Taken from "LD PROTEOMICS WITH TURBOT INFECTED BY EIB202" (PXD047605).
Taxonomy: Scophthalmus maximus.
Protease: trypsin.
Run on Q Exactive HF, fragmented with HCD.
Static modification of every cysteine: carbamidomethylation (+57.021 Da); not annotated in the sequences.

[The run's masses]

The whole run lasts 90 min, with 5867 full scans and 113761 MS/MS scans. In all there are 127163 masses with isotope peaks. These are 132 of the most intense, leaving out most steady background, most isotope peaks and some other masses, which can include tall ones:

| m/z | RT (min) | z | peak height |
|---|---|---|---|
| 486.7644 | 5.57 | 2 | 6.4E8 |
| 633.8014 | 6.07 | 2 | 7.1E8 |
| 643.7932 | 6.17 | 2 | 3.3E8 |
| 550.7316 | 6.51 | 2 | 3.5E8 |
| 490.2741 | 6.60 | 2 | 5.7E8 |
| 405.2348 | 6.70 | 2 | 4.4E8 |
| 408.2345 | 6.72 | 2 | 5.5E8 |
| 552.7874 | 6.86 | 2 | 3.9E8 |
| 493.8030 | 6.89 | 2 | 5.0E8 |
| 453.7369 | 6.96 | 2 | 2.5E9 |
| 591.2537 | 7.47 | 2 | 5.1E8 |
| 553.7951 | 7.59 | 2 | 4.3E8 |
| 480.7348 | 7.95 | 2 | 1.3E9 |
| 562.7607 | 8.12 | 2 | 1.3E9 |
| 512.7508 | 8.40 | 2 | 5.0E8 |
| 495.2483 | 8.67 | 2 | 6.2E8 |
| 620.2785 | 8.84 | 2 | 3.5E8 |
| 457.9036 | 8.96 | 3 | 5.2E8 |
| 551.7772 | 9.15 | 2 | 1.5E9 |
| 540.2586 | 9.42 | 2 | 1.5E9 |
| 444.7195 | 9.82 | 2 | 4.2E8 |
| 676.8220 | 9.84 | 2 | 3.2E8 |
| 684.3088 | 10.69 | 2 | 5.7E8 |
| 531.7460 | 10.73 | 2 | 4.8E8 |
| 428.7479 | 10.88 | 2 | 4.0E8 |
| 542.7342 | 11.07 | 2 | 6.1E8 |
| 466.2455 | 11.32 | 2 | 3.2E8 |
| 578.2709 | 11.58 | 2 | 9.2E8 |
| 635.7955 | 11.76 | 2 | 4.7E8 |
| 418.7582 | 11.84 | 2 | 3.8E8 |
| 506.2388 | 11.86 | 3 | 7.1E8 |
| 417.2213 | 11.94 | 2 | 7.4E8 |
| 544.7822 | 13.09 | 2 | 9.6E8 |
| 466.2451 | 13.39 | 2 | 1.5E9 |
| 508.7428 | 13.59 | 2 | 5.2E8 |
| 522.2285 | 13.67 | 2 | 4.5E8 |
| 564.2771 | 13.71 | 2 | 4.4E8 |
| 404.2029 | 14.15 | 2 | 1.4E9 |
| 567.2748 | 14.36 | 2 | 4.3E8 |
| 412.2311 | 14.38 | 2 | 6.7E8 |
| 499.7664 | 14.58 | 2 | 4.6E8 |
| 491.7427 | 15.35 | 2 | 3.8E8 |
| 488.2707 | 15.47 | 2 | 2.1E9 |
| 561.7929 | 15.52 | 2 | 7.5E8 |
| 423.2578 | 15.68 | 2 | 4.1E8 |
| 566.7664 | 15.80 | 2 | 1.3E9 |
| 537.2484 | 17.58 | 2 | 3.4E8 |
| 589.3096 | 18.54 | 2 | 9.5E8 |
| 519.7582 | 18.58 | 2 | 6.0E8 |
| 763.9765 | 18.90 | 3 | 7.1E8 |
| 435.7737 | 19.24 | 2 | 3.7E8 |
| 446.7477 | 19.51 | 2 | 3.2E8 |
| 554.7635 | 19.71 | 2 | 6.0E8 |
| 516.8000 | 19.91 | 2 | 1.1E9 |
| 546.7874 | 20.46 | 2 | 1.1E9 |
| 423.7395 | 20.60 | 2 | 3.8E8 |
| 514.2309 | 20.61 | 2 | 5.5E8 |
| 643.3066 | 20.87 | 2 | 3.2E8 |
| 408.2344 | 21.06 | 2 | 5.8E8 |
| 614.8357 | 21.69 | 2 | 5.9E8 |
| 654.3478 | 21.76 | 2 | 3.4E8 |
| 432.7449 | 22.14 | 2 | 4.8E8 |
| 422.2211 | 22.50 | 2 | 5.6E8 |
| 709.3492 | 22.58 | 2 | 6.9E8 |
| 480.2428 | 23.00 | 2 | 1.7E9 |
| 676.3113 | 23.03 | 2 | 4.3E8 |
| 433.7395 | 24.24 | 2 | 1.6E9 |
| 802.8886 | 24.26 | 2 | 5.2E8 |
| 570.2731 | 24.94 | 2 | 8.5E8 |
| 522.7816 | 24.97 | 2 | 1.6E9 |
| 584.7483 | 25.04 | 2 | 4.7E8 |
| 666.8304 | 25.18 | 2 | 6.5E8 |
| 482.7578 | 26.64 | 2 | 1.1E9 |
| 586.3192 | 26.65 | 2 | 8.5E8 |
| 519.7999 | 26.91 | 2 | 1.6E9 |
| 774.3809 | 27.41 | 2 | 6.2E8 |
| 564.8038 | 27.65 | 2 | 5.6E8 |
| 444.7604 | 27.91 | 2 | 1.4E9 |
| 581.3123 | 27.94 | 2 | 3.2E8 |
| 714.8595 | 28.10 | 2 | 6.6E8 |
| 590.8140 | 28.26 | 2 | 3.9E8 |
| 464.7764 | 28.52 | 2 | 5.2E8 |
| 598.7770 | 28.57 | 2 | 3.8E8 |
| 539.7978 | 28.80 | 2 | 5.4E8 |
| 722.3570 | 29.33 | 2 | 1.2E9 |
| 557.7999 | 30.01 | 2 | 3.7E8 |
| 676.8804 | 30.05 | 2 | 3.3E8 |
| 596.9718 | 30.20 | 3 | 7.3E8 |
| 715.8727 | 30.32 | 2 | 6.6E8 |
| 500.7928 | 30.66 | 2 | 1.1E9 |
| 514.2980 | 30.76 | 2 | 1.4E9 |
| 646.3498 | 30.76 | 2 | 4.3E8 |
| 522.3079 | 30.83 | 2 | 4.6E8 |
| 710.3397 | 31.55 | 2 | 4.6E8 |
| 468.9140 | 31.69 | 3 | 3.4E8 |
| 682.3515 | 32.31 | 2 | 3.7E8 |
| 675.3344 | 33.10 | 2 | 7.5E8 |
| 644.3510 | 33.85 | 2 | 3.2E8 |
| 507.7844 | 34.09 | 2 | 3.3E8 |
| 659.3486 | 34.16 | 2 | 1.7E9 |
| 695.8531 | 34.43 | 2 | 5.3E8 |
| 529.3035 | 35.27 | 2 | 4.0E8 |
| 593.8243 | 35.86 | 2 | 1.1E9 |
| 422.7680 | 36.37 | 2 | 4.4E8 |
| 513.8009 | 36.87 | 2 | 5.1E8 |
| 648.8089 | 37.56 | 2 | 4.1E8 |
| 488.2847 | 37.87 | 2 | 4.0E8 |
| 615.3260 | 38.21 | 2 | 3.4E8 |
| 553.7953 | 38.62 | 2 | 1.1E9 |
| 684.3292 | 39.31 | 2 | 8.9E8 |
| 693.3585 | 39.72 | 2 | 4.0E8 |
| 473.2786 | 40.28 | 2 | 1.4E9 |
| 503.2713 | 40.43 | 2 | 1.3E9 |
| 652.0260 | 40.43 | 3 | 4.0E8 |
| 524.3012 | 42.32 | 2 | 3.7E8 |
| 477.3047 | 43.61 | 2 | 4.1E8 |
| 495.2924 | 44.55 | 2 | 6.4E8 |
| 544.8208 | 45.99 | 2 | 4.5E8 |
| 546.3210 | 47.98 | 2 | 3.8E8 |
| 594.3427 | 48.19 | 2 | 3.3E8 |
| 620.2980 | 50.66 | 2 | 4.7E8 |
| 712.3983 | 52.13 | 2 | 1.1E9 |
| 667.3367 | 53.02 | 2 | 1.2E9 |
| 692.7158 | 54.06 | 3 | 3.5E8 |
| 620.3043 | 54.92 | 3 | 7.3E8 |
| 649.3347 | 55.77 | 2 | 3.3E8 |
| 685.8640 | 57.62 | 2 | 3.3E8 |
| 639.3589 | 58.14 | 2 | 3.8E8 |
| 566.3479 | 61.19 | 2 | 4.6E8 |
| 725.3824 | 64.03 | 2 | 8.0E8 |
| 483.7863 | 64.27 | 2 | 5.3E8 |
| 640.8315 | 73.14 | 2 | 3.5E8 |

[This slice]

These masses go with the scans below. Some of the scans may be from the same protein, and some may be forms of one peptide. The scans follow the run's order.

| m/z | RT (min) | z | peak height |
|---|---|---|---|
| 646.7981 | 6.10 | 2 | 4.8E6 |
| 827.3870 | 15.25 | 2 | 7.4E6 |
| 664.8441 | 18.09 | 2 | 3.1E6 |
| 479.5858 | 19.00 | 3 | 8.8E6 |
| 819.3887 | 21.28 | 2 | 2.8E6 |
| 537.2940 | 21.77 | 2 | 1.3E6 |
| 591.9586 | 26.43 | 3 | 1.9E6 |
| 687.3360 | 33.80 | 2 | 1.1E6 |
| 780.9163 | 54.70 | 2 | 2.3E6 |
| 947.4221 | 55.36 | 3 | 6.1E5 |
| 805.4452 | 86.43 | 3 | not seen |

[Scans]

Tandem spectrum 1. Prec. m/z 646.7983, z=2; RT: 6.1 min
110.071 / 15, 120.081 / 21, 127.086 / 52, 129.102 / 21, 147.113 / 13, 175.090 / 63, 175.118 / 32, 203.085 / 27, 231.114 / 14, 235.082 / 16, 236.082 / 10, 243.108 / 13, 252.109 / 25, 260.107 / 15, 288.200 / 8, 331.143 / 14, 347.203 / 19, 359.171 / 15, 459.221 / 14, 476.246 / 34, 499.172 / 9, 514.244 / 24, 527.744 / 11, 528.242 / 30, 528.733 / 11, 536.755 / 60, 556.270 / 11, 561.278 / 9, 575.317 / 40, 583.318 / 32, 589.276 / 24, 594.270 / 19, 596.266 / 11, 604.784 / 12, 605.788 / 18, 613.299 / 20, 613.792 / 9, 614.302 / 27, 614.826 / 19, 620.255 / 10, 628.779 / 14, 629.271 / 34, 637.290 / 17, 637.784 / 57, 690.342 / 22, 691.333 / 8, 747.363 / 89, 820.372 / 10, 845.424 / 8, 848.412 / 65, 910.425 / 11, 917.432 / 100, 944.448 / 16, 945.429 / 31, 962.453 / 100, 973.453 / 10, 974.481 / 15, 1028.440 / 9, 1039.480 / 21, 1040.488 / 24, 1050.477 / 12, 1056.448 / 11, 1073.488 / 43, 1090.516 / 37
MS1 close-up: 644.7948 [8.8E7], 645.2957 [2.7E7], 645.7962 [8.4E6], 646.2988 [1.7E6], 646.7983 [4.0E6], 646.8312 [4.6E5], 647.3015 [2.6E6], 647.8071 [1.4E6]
Sequence: AMQNTGDVETAR (99%)
From: Catenin beta-1 (LOC118292045, A0A2U9D0Q7)
Peaks accounted for: y9 (962.453), y7 (747.363), y8 (848.412), a2 (175.090), y10-H2O++ (536.755), y10-NH3 (1073.488), y5 (575.317), y10 (1090.516), y4 (476.246), y1 (175.118), y9-NH3 (945.429), b2 (203.085), y6 (690.342), y3 (347.203), y9-H2O (944.448), int. MQ (260.107), y4-NH3 (459.221), b3 (331.143), int. QN (243.108)

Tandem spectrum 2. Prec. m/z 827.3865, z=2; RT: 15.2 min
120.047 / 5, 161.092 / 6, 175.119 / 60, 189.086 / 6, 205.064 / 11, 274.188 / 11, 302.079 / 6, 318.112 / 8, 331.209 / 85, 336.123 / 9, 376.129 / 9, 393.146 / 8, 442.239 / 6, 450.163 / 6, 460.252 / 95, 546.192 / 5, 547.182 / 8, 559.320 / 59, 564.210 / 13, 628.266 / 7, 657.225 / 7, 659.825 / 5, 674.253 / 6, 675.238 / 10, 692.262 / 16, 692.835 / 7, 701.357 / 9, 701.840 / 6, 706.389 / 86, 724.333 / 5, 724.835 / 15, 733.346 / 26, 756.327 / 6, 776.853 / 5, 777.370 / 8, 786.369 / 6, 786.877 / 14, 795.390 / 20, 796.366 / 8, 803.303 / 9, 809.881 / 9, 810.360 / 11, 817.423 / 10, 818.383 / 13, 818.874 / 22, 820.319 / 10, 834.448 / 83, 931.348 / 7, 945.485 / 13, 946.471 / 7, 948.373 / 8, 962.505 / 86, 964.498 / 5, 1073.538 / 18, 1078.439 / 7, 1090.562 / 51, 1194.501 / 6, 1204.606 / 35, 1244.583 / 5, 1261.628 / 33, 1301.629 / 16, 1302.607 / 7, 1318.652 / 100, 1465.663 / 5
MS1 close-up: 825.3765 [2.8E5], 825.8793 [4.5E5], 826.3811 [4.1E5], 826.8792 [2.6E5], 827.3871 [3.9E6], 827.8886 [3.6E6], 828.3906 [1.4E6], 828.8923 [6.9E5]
Sequence: TSM(ox)GGNQQQFVEGVR (99%)
From: Catenin beta-1 (LOC118292045, A0A2U9D0Q7)
Peaks accounted for: y12 (1318.652), y4 (460.252), y6 (706.389), y8 (962.505), y3 (331.209), y7 (834.448), y1 (175.119), y5 (559.320), y9 (1090.562), y10 (1204.606), y11 (1261.628), y13++ (733.346), parent-NH3++ (818.874), parent-CH4SO++ (795.390), y9-NH3 (1073.538), b7 (692.262), y12-NH3 (1301.629), y13-NH3++ (724.835), b6 (564.210), parent-H2O++ (818.383), y8-NH3 (945.485), int. M(ox)G (205.064), y2 (274.188), b7-NH3 (675.238), b8 (820.319), y7-NH3 (817.423), int. M(ox)GGN (376.129), b3 (336.123), b8-NH3 (803.303), b4 (393.146), b3-H2O (318.112), b6-NH3 (547.182), b9 (948.373), b9-NH3 (931.348), b7-CH4SO (628.266), b2 (189.086), a2 (161.092), b5 (450.163), b8-CH4SO (756.327), y4-H2O (442.239), b7-H2O (674.253), b6-H2O (546.192), y14++ (776.853), y12++ (659.825), y13-H2O++ (724.333)

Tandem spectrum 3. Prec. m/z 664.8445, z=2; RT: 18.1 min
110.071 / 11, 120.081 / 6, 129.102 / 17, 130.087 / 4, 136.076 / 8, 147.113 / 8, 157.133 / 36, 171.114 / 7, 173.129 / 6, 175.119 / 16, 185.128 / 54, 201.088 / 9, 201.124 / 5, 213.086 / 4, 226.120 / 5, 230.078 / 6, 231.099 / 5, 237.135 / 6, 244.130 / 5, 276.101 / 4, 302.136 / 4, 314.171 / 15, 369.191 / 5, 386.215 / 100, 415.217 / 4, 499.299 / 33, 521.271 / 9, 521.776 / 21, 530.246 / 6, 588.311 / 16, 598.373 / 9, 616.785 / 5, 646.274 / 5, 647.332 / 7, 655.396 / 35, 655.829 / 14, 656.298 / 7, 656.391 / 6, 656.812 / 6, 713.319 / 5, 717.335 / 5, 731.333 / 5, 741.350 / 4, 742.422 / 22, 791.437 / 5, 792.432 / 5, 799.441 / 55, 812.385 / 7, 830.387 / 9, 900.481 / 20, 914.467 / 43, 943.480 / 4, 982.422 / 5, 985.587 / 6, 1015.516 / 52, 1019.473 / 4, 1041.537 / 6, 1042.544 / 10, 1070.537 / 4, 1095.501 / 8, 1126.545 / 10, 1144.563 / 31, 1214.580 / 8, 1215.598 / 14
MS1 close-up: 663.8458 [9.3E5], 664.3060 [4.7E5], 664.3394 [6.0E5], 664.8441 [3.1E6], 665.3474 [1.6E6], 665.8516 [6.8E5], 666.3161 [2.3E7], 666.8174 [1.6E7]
Sequence: LAETDGSGVIPNR (99%)
From: Dystrobrevin (dtnba, A0A8D3DQF2)
Peaks accounted for: y3 (386.215), y8 (799.441), b2 (185.128), y10 (1015.516), y9 (914.467), a2 (157.133), y6 (655.396), y4 (499.299), y11 (1144.563), y7 (742.422), y1 (175.119), b3 (314.171), y12 (1215.598), y11-H2O (1126.545), b9 (830.387), y5 (598.373), int. AE (201.088), b9-H2O (812.385), b7-H2O (656.298), b5 (530.246), int. SGV (244.130), int. SGV-H2O (226.120), y3-NH3 (369.191), int. ET (231.099), b8-H2O (713.319), b10 (943.480), int. ET-H2O (213.086), b4 (415.217), int. AET (302.136)

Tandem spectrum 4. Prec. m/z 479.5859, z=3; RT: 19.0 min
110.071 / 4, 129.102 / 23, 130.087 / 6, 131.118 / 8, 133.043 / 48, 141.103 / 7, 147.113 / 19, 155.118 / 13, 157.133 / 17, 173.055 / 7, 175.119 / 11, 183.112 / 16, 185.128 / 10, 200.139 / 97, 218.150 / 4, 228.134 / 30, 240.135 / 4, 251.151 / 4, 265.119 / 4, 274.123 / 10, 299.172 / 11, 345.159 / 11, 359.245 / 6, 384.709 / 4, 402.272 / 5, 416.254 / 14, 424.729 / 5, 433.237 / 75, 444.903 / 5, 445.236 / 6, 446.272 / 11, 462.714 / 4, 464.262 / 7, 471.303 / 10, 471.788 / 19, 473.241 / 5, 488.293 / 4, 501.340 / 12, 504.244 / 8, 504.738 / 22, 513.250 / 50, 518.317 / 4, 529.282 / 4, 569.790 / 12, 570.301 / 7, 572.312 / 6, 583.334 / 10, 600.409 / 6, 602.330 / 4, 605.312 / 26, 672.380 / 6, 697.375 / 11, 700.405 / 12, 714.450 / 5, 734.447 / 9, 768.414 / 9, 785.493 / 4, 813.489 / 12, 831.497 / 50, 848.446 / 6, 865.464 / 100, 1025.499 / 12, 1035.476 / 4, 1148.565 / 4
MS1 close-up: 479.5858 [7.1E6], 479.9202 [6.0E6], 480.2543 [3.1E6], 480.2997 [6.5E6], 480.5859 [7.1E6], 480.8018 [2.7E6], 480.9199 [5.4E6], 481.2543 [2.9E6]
Sequence: NLALCPANHSALR (99%)
From: Catenin beta-1 (LOC118292045, A0A2U9D0Q7)
Peaks accounted for: y8 (865.464), a2 (200.139), y8++ (433.237), y9++ (513.250), imm(C(cam)) (133.043), b2 (228.134), y11++ (605.312), y9-NH3++ (504.738), int. LA-CO (157.133), y10++ (569.790), y9 (1025.499), y1 (175.119), int. ALC (345.159), b3 (299.172), y6 (697.375), y4 (446.272), int. LC (274.123), y5 (583.334), int. LA (185.128), y7 (768.414), y9-H2O++ (504.244), y3 (359.245), y8-NH3 (848.446), imm(H) (110.071), y7++ (384.709)
Likely interfering peptide: DGANVVIAAK (2+), giving y1 (147.113), b2 (173.055), y2 (218.150), y4 (402.272), y5 (501.340), y6 (600.409), y7 (714.450), y8 (785.493)

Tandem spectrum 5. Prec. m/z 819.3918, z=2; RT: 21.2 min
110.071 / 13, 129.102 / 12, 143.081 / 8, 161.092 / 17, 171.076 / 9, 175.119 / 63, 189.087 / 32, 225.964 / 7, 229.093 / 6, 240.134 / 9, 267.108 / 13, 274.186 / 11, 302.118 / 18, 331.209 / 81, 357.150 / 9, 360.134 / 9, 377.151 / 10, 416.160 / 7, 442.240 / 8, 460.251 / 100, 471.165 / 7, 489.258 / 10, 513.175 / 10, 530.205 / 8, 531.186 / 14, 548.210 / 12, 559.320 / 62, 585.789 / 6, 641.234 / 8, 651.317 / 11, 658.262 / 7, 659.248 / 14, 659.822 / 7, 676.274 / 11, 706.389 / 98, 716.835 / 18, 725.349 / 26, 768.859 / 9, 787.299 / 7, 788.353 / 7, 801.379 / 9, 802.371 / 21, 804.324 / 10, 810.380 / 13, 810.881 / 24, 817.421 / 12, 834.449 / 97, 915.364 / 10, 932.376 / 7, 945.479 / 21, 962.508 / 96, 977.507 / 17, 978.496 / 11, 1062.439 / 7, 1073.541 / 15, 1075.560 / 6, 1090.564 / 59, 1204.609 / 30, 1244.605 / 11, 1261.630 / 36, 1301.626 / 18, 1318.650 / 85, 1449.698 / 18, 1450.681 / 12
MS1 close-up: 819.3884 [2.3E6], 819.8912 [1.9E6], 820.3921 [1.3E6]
Against scan 2, this peptide measures about 15.99 Da lighter. Recurring here: scan 2's y6, y7, y8, y9, y10, y11, y12 and y12++. Moved by the same mass, divided by the ion's charge: scan 2's b4 to 377.151, b6 to 548.210, b7 to 676.274, b8 to 804.324, y13++ to 725.349.
Sequence: TSMGGNQQQFVEGVR (99%)
From: Catenin beta-1 (LOC118292045, A0A2U9D0Q7)
Peaks accounted for: y4 (460.251), y6 (706.389), y7 (834.449), y8 (962.508), y12 (1318.650), y3 (331.209), y1 (175.119), y5 (559.320), y9 (1090.564), y11 (1261.630), b2 (189.087), y10 (1204.609), y13++ (725.349), parent-NH3++ (810.881), y8-NH3 (945.479), y12-NH3 (1301.626), b3-H2O (302.118), y13 (1449.698), y13-NH3++ (716.835), a2 (161.092), y9-NH3 (1073.541), b6-NH3 (531.186), b7-NH3 (659.248), parent-H2O++ (810.380), y7-NH3 (817.421), b6 (548.210), b7 (676.274), y11-NH3 (1244.605), y12-NH3++ (651.317), y2 (274.186), b9-NH3 (915.364), b8 (804.324), b4 (377.151), int. GGNQ (357.150), y14++ (768.859), b2-H2O (171.076), int. MGGN (360.134), b6-H2O (530.205), y4-H2O (442.240), b5-H2O (416.160), y12++ (659.822), b10-NH3 (1062.439), b7-H2O (658.262), b8-NH3 (787.299), int. GGN (229.093)

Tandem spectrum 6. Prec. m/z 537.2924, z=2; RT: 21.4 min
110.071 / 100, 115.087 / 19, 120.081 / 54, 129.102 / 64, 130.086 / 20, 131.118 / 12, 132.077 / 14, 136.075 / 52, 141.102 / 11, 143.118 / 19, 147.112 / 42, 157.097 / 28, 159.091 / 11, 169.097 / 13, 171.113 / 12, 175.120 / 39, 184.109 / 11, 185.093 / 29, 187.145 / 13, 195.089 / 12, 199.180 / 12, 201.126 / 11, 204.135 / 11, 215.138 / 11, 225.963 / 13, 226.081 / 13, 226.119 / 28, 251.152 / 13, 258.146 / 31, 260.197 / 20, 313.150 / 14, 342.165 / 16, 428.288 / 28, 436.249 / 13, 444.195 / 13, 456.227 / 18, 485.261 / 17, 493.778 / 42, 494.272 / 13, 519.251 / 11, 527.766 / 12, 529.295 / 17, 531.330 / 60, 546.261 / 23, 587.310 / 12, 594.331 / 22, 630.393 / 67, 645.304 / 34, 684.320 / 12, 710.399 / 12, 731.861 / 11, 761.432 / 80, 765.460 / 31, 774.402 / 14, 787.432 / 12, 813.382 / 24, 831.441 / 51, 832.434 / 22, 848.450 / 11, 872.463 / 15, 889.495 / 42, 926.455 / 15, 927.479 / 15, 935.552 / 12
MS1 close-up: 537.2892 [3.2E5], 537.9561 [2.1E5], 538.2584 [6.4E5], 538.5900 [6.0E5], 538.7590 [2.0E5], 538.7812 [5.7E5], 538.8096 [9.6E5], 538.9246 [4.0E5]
Sequence: SPQMVSAVVR (99%)
From: Catenin beta-1 (LOC118292045, A0A2U9D0Q7)
Peaks accounted for: y7 (761.432), y6 (630.393), y5 (531.330), y9++ (493.778), y8 (889.495), y1 (175.120), int. VSA (258.146), b2 (185.093), a2 (157.097), int. PQMV (456.227), y9-NH3++ (485.261), y8-NH3 (872.463), b3 (313.150), y8-H2O++ (436.249), b4 (444.195)

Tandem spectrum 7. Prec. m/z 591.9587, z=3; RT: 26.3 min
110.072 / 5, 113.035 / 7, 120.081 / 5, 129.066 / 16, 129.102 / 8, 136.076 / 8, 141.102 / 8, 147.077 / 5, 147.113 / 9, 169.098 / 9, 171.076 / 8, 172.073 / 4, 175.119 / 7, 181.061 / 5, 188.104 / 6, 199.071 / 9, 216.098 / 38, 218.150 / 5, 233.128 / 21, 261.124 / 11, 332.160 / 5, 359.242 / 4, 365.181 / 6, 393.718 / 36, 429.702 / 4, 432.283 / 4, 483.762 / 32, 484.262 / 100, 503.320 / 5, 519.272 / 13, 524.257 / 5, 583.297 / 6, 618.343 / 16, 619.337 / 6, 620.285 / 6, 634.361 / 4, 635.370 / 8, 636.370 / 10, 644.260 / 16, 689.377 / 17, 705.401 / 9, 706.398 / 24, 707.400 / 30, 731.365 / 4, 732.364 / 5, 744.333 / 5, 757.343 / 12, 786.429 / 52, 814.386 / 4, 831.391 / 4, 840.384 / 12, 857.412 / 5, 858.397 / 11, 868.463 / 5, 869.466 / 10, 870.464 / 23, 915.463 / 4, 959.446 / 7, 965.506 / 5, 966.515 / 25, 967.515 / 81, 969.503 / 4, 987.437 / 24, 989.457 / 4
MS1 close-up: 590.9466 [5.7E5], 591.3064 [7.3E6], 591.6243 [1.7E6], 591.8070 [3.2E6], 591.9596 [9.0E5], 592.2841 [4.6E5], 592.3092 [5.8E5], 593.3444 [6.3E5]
Sequence: AGDREDITEPAVCALR with an M+1 precursor (99%)
From: Catenin beta-1 (LOC118292045, A0A2U9D0Q7)
Peaks accounted for: y7 (786.429), a3 (216.098), y7++ (393.718), b9 (987.437), y6 (689.377), b6 (644.260), y5 (618.343), b2 (129.066), y4 (519.272), b7 (757.343), b8-H2O (840.384), b8 (858.397), a9 (959.446), y1 (175.119), y14-NH3++ (814.386), y8 (915.463), b8++ (429.702), y3 (359.242)

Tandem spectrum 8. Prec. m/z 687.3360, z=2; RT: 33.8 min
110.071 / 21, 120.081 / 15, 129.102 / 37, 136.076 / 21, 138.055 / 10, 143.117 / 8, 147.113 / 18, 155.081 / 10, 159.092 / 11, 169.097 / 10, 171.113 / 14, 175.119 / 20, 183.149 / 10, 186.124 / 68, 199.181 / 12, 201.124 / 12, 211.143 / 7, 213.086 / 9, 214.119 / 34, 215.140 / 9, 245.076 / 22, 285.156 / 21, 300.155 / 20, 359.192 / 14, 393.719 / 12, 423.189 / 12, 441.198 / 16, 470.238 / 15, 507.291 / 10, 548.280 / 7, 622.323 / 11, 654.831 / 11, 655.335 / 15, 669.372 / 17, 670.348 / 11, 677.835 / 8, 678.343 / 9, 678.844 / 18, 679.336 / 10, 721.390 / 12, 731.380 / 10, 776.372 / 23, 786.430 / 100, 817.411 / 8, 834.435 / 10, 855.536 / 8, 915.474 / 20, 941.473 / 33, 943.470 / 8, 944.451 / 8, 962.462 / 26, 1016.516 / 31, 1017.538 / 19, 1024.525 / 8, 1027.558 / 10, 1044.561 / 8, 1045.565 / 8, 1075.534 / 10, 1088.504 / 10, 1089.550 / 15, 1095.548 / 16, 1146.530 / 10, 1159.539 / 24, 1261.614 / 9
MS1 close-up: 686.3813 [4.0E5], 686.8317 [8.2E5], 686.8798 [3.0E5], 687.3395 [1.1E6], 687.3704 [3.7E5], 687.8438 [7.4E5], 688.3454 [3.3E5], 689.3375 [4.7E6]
Sequence: NVAM(ox)GYVDAAFAK with an M+1 precursor (85%)
From: Aminomethyltransferase (amt, A0A2U9C151)
Peaks accounted for: a2 (186.124), y1-H2O (129.102), b2 (214.119), y9 (941.473), y11 (1159.539), b3 (285.156), imm(Y) (136.076), y1 (147.113), y11-CH4SO (1095.548), imm(F) (120.081), parent-CH4SO++ iso1 (655.335), y7 (721.390), y2-NH3 (201.124), y6 (622.323), parent-CH4SO++ (654.831), y10 (1088.504), y5 (507.291), parent-H2O++ (677.835), b10-CH4SO (944.451)

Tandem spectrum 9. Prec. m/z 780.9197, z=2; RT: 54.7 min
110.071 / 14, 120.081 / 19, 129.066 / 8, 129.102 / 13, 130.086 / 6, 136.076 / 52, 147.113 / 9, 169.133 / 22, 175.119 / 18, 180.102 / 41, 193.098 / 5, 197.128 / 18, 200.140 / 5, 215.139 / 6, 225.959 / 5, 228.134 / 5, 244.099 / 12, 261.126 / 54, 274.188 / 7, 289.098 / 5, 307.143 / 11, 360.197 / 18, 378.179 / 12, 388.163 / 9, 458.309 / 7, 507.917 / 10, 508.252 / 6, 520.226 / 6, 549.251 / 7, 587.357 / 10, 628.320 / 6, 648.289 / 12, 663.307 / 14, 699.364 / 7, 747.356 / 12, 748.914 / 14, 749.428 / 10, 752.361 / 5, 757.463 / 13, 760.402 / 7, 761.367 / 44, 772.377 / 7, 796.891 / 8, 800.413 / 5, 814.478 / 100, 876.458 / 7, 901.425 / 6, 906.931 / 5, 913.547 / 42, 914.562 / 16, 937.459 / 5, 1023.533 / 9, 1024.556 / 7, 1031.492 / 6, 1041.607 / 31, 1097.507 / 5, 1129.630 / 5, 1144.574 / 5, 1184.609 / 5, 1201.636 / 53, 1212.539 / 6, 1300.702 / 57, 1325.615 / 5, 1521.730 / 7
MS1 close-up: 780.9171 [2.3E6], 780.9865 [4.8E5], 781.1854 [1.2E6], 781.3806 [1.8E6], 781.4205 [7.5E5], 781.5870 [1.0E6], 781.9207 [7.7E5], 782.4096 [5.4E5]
Sequence: LM(ox)VCQVGGIEALVR (99%)
From: Catenin beta-1 (LOC118292045, A0A2U9D0Q7)
Peaks accounted for: y8 (814.478), y12 (1300.702), b2 (261.126), y11 (1201.636), y9 (913.547), y10 (1041.607), b2-CH4SO (197.128), b3 (360.197), y1 (175.119), parent-CH4SO++ (748.914), y7 (757.463), b6 (747.356), b5 (648.289), y5 (587.357), int. VCQ (388.163), y2 (274.188), y4 (458.309), b4 (520.226), int. CQ (289.098), y11-NH3 (1184.609), int. QV-CO (200.140), int. QV (228.134)

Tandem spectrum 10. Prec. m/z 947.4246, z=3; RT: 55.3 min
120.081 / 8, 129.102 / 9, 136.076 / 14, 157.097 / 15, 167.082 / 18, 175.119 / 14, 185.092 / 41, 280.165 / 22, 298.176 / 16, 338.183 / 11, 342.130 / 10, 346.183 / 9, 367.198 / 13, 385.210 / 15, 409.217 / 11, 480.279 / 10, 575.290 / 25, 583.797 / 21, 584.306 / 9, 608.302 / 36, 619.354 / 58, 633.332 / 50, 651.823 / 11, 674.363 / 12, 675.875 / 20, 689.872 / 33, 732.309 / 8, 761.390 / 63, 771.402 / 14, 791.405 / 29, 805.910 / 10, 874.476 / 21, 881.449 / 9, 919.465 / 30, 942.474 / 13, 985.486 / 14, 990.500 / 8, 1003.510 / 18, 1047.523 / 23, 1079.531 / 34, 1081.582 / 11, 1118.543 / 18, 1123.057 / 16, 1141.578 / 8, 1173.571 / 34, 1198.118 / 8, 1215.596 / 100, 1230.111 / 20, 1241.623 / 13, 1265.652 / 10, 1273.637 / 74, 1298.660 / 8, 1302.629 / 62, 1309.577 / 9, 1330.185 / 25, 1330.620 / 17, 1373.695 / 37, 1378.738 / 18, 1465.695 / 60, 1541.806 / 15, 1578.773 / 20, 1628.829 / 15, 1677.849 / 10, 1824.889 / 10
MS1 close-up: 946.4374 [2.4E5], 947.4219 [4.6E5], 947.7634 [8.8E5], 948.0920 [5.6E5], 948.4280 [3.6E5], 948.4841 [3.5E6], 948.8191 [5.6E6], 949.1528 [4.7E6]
Sequence: TEPM(ox)AWNETGDLGLDM(ox)GAQGDPLAYR (90%)
From: Catenin beta-1 (LOC118292045, A0A2U9D0Q7)
Peaks accounted for: y5 (619.354), y8 (919.465), y7 (791.405), y10 (1047.523), y1 (175.119), imm(Y) (136.076), y2 (338.183), y3 (409.217), y12 (1309.577), b6 (732.309), y9 (990.500)

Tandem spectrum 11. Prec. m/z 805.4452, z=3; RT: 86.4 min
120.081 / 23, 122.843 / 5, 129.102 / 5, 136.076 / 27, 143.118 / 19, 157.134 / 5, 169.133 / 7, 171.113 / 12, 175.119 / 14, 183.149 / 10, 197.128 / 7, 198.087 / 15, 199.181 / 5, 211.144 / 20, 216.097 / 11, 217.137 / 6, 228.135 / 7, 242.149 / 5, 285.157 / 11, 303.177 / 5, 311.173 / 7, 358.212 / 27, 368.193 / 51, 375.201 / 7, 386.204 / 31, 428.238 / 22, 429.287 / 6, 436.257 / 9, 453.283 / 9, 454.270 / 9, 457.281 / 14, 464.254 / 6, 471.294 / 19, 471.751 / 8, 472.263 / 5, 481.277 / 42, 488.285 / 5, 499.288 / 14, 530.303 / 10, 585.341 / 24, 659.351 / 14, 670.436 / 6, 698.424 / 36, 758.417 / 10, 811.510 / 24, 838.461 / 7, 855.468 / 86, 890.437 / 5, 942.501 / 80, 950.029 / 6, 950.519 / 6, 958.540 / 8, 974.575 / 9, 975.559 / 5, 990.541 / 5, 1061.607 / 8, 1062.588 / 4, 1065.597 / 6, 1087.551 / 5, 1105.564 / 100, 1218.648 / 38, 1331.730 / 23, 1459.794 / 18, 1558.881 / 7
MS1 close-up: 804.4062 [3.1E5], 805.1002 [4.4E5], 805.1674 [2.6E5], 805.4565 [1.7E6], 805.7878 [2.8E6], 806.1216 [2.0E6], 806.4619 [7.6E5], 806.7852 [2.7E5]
Sequence: GLNTIPLFVQLLYSPVENIQR (90%)
From: Catenin beta-1 (LOC118292045, A0A2U9D0Q7)
Peaks accounted for: y9 (1105.564), y7 (855.468), y8 (942.501), b4-H2O (368.193), b5-H2O (481.277), y10 (1218.648), int. PLFVQL (698.424), b4 (386.204), imm(Y) (136.076), a4 (358.212), int. PLFVQ (585.341), imm(F) (120.081), y11 (1331.730), y7++ (428.238), int. IP (211.144), a5 (471.294), a2 (143.118), y12 (1459.794), int. NT-H2O (198.087), int. PLFV (457.281), b5 (499.288), y1 (175.119), y5 (659.351), b2 (171.113), int. NT (216.097), b3 (285.157), int. IP-CO (183.149), y6 (758.417), y4 (530.303), y16++ (958.540), y8++ (471.751), int. LN (228.135), int. PV (197.128), int. PV-CO (169.133), int. FVQ (375.201), y18++ (1065.597), y16-NH3++ (950.029), y9-H2O (1087.551), int. LFVQ (488.285), int. QL (242.149), y2 (303.177)

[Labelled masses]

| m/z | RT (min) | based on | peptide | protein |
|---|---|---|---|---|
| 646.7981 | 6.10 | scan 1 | AMQNTGDVETAR | Catenin beta-1 (A0A2U9D0Q7) |
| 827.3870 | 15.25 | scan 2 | TSM(ox)GGNQQQFVEGVR | Catenin beta-1 (A0A2U9D0Q7) |
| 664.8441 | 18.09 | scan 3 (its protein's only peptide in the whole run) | LAETDGSGVIPNR | dtnba (rests on one peptide) |
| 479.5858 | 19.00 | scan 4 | NLALCPANHSALR | Catenin beta-1 (A0A2U9D0Q7) |
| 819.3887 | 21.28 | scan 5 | TSMGGNQQQFVEGVR | Catenin beta-1 (A0A2U9D0Q7) |
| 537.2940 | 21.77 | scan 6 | SPQMVSAVVR | Catenin beta-1 (A0A2U9D0Q7) |
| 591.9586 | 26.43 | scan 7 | AGDREDITEPAVCALR with an M+1 precursor | Catenin beta-1 (A0A2U9D0Q7) |
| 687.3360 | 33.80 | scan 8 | NVAM(ox)GYVDAAFAK with an M+1 precursor | amt |
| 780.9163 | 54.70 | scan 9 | LM(ox)VCQVGGIEALVR | Catenin beta-1 (A0A2U9D0Q7) |
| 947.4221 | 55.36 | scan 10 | TEPM(ox)AWNETGDLGLDM(ox)GAQGDPLAYR | Catenin beta-1 (A0A2U9D0Q7) |
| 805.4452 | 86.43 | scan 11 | GLNTIPLFVQLLYSPVENIQR | Catenin beta-1 (A0A2U9D0Q7) |

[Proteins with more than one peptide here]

- Scans 1, 2, 4, 5, 6, 7, 9, 10 and 11: 8 peptides of Catenin beta-1 (LOC118292045, A0A2U9D0Q7). These scans cover residues 184-205, 429-442, 447-462, 509-521, 544-558, 585-605 and 678-703 of its 768 residues.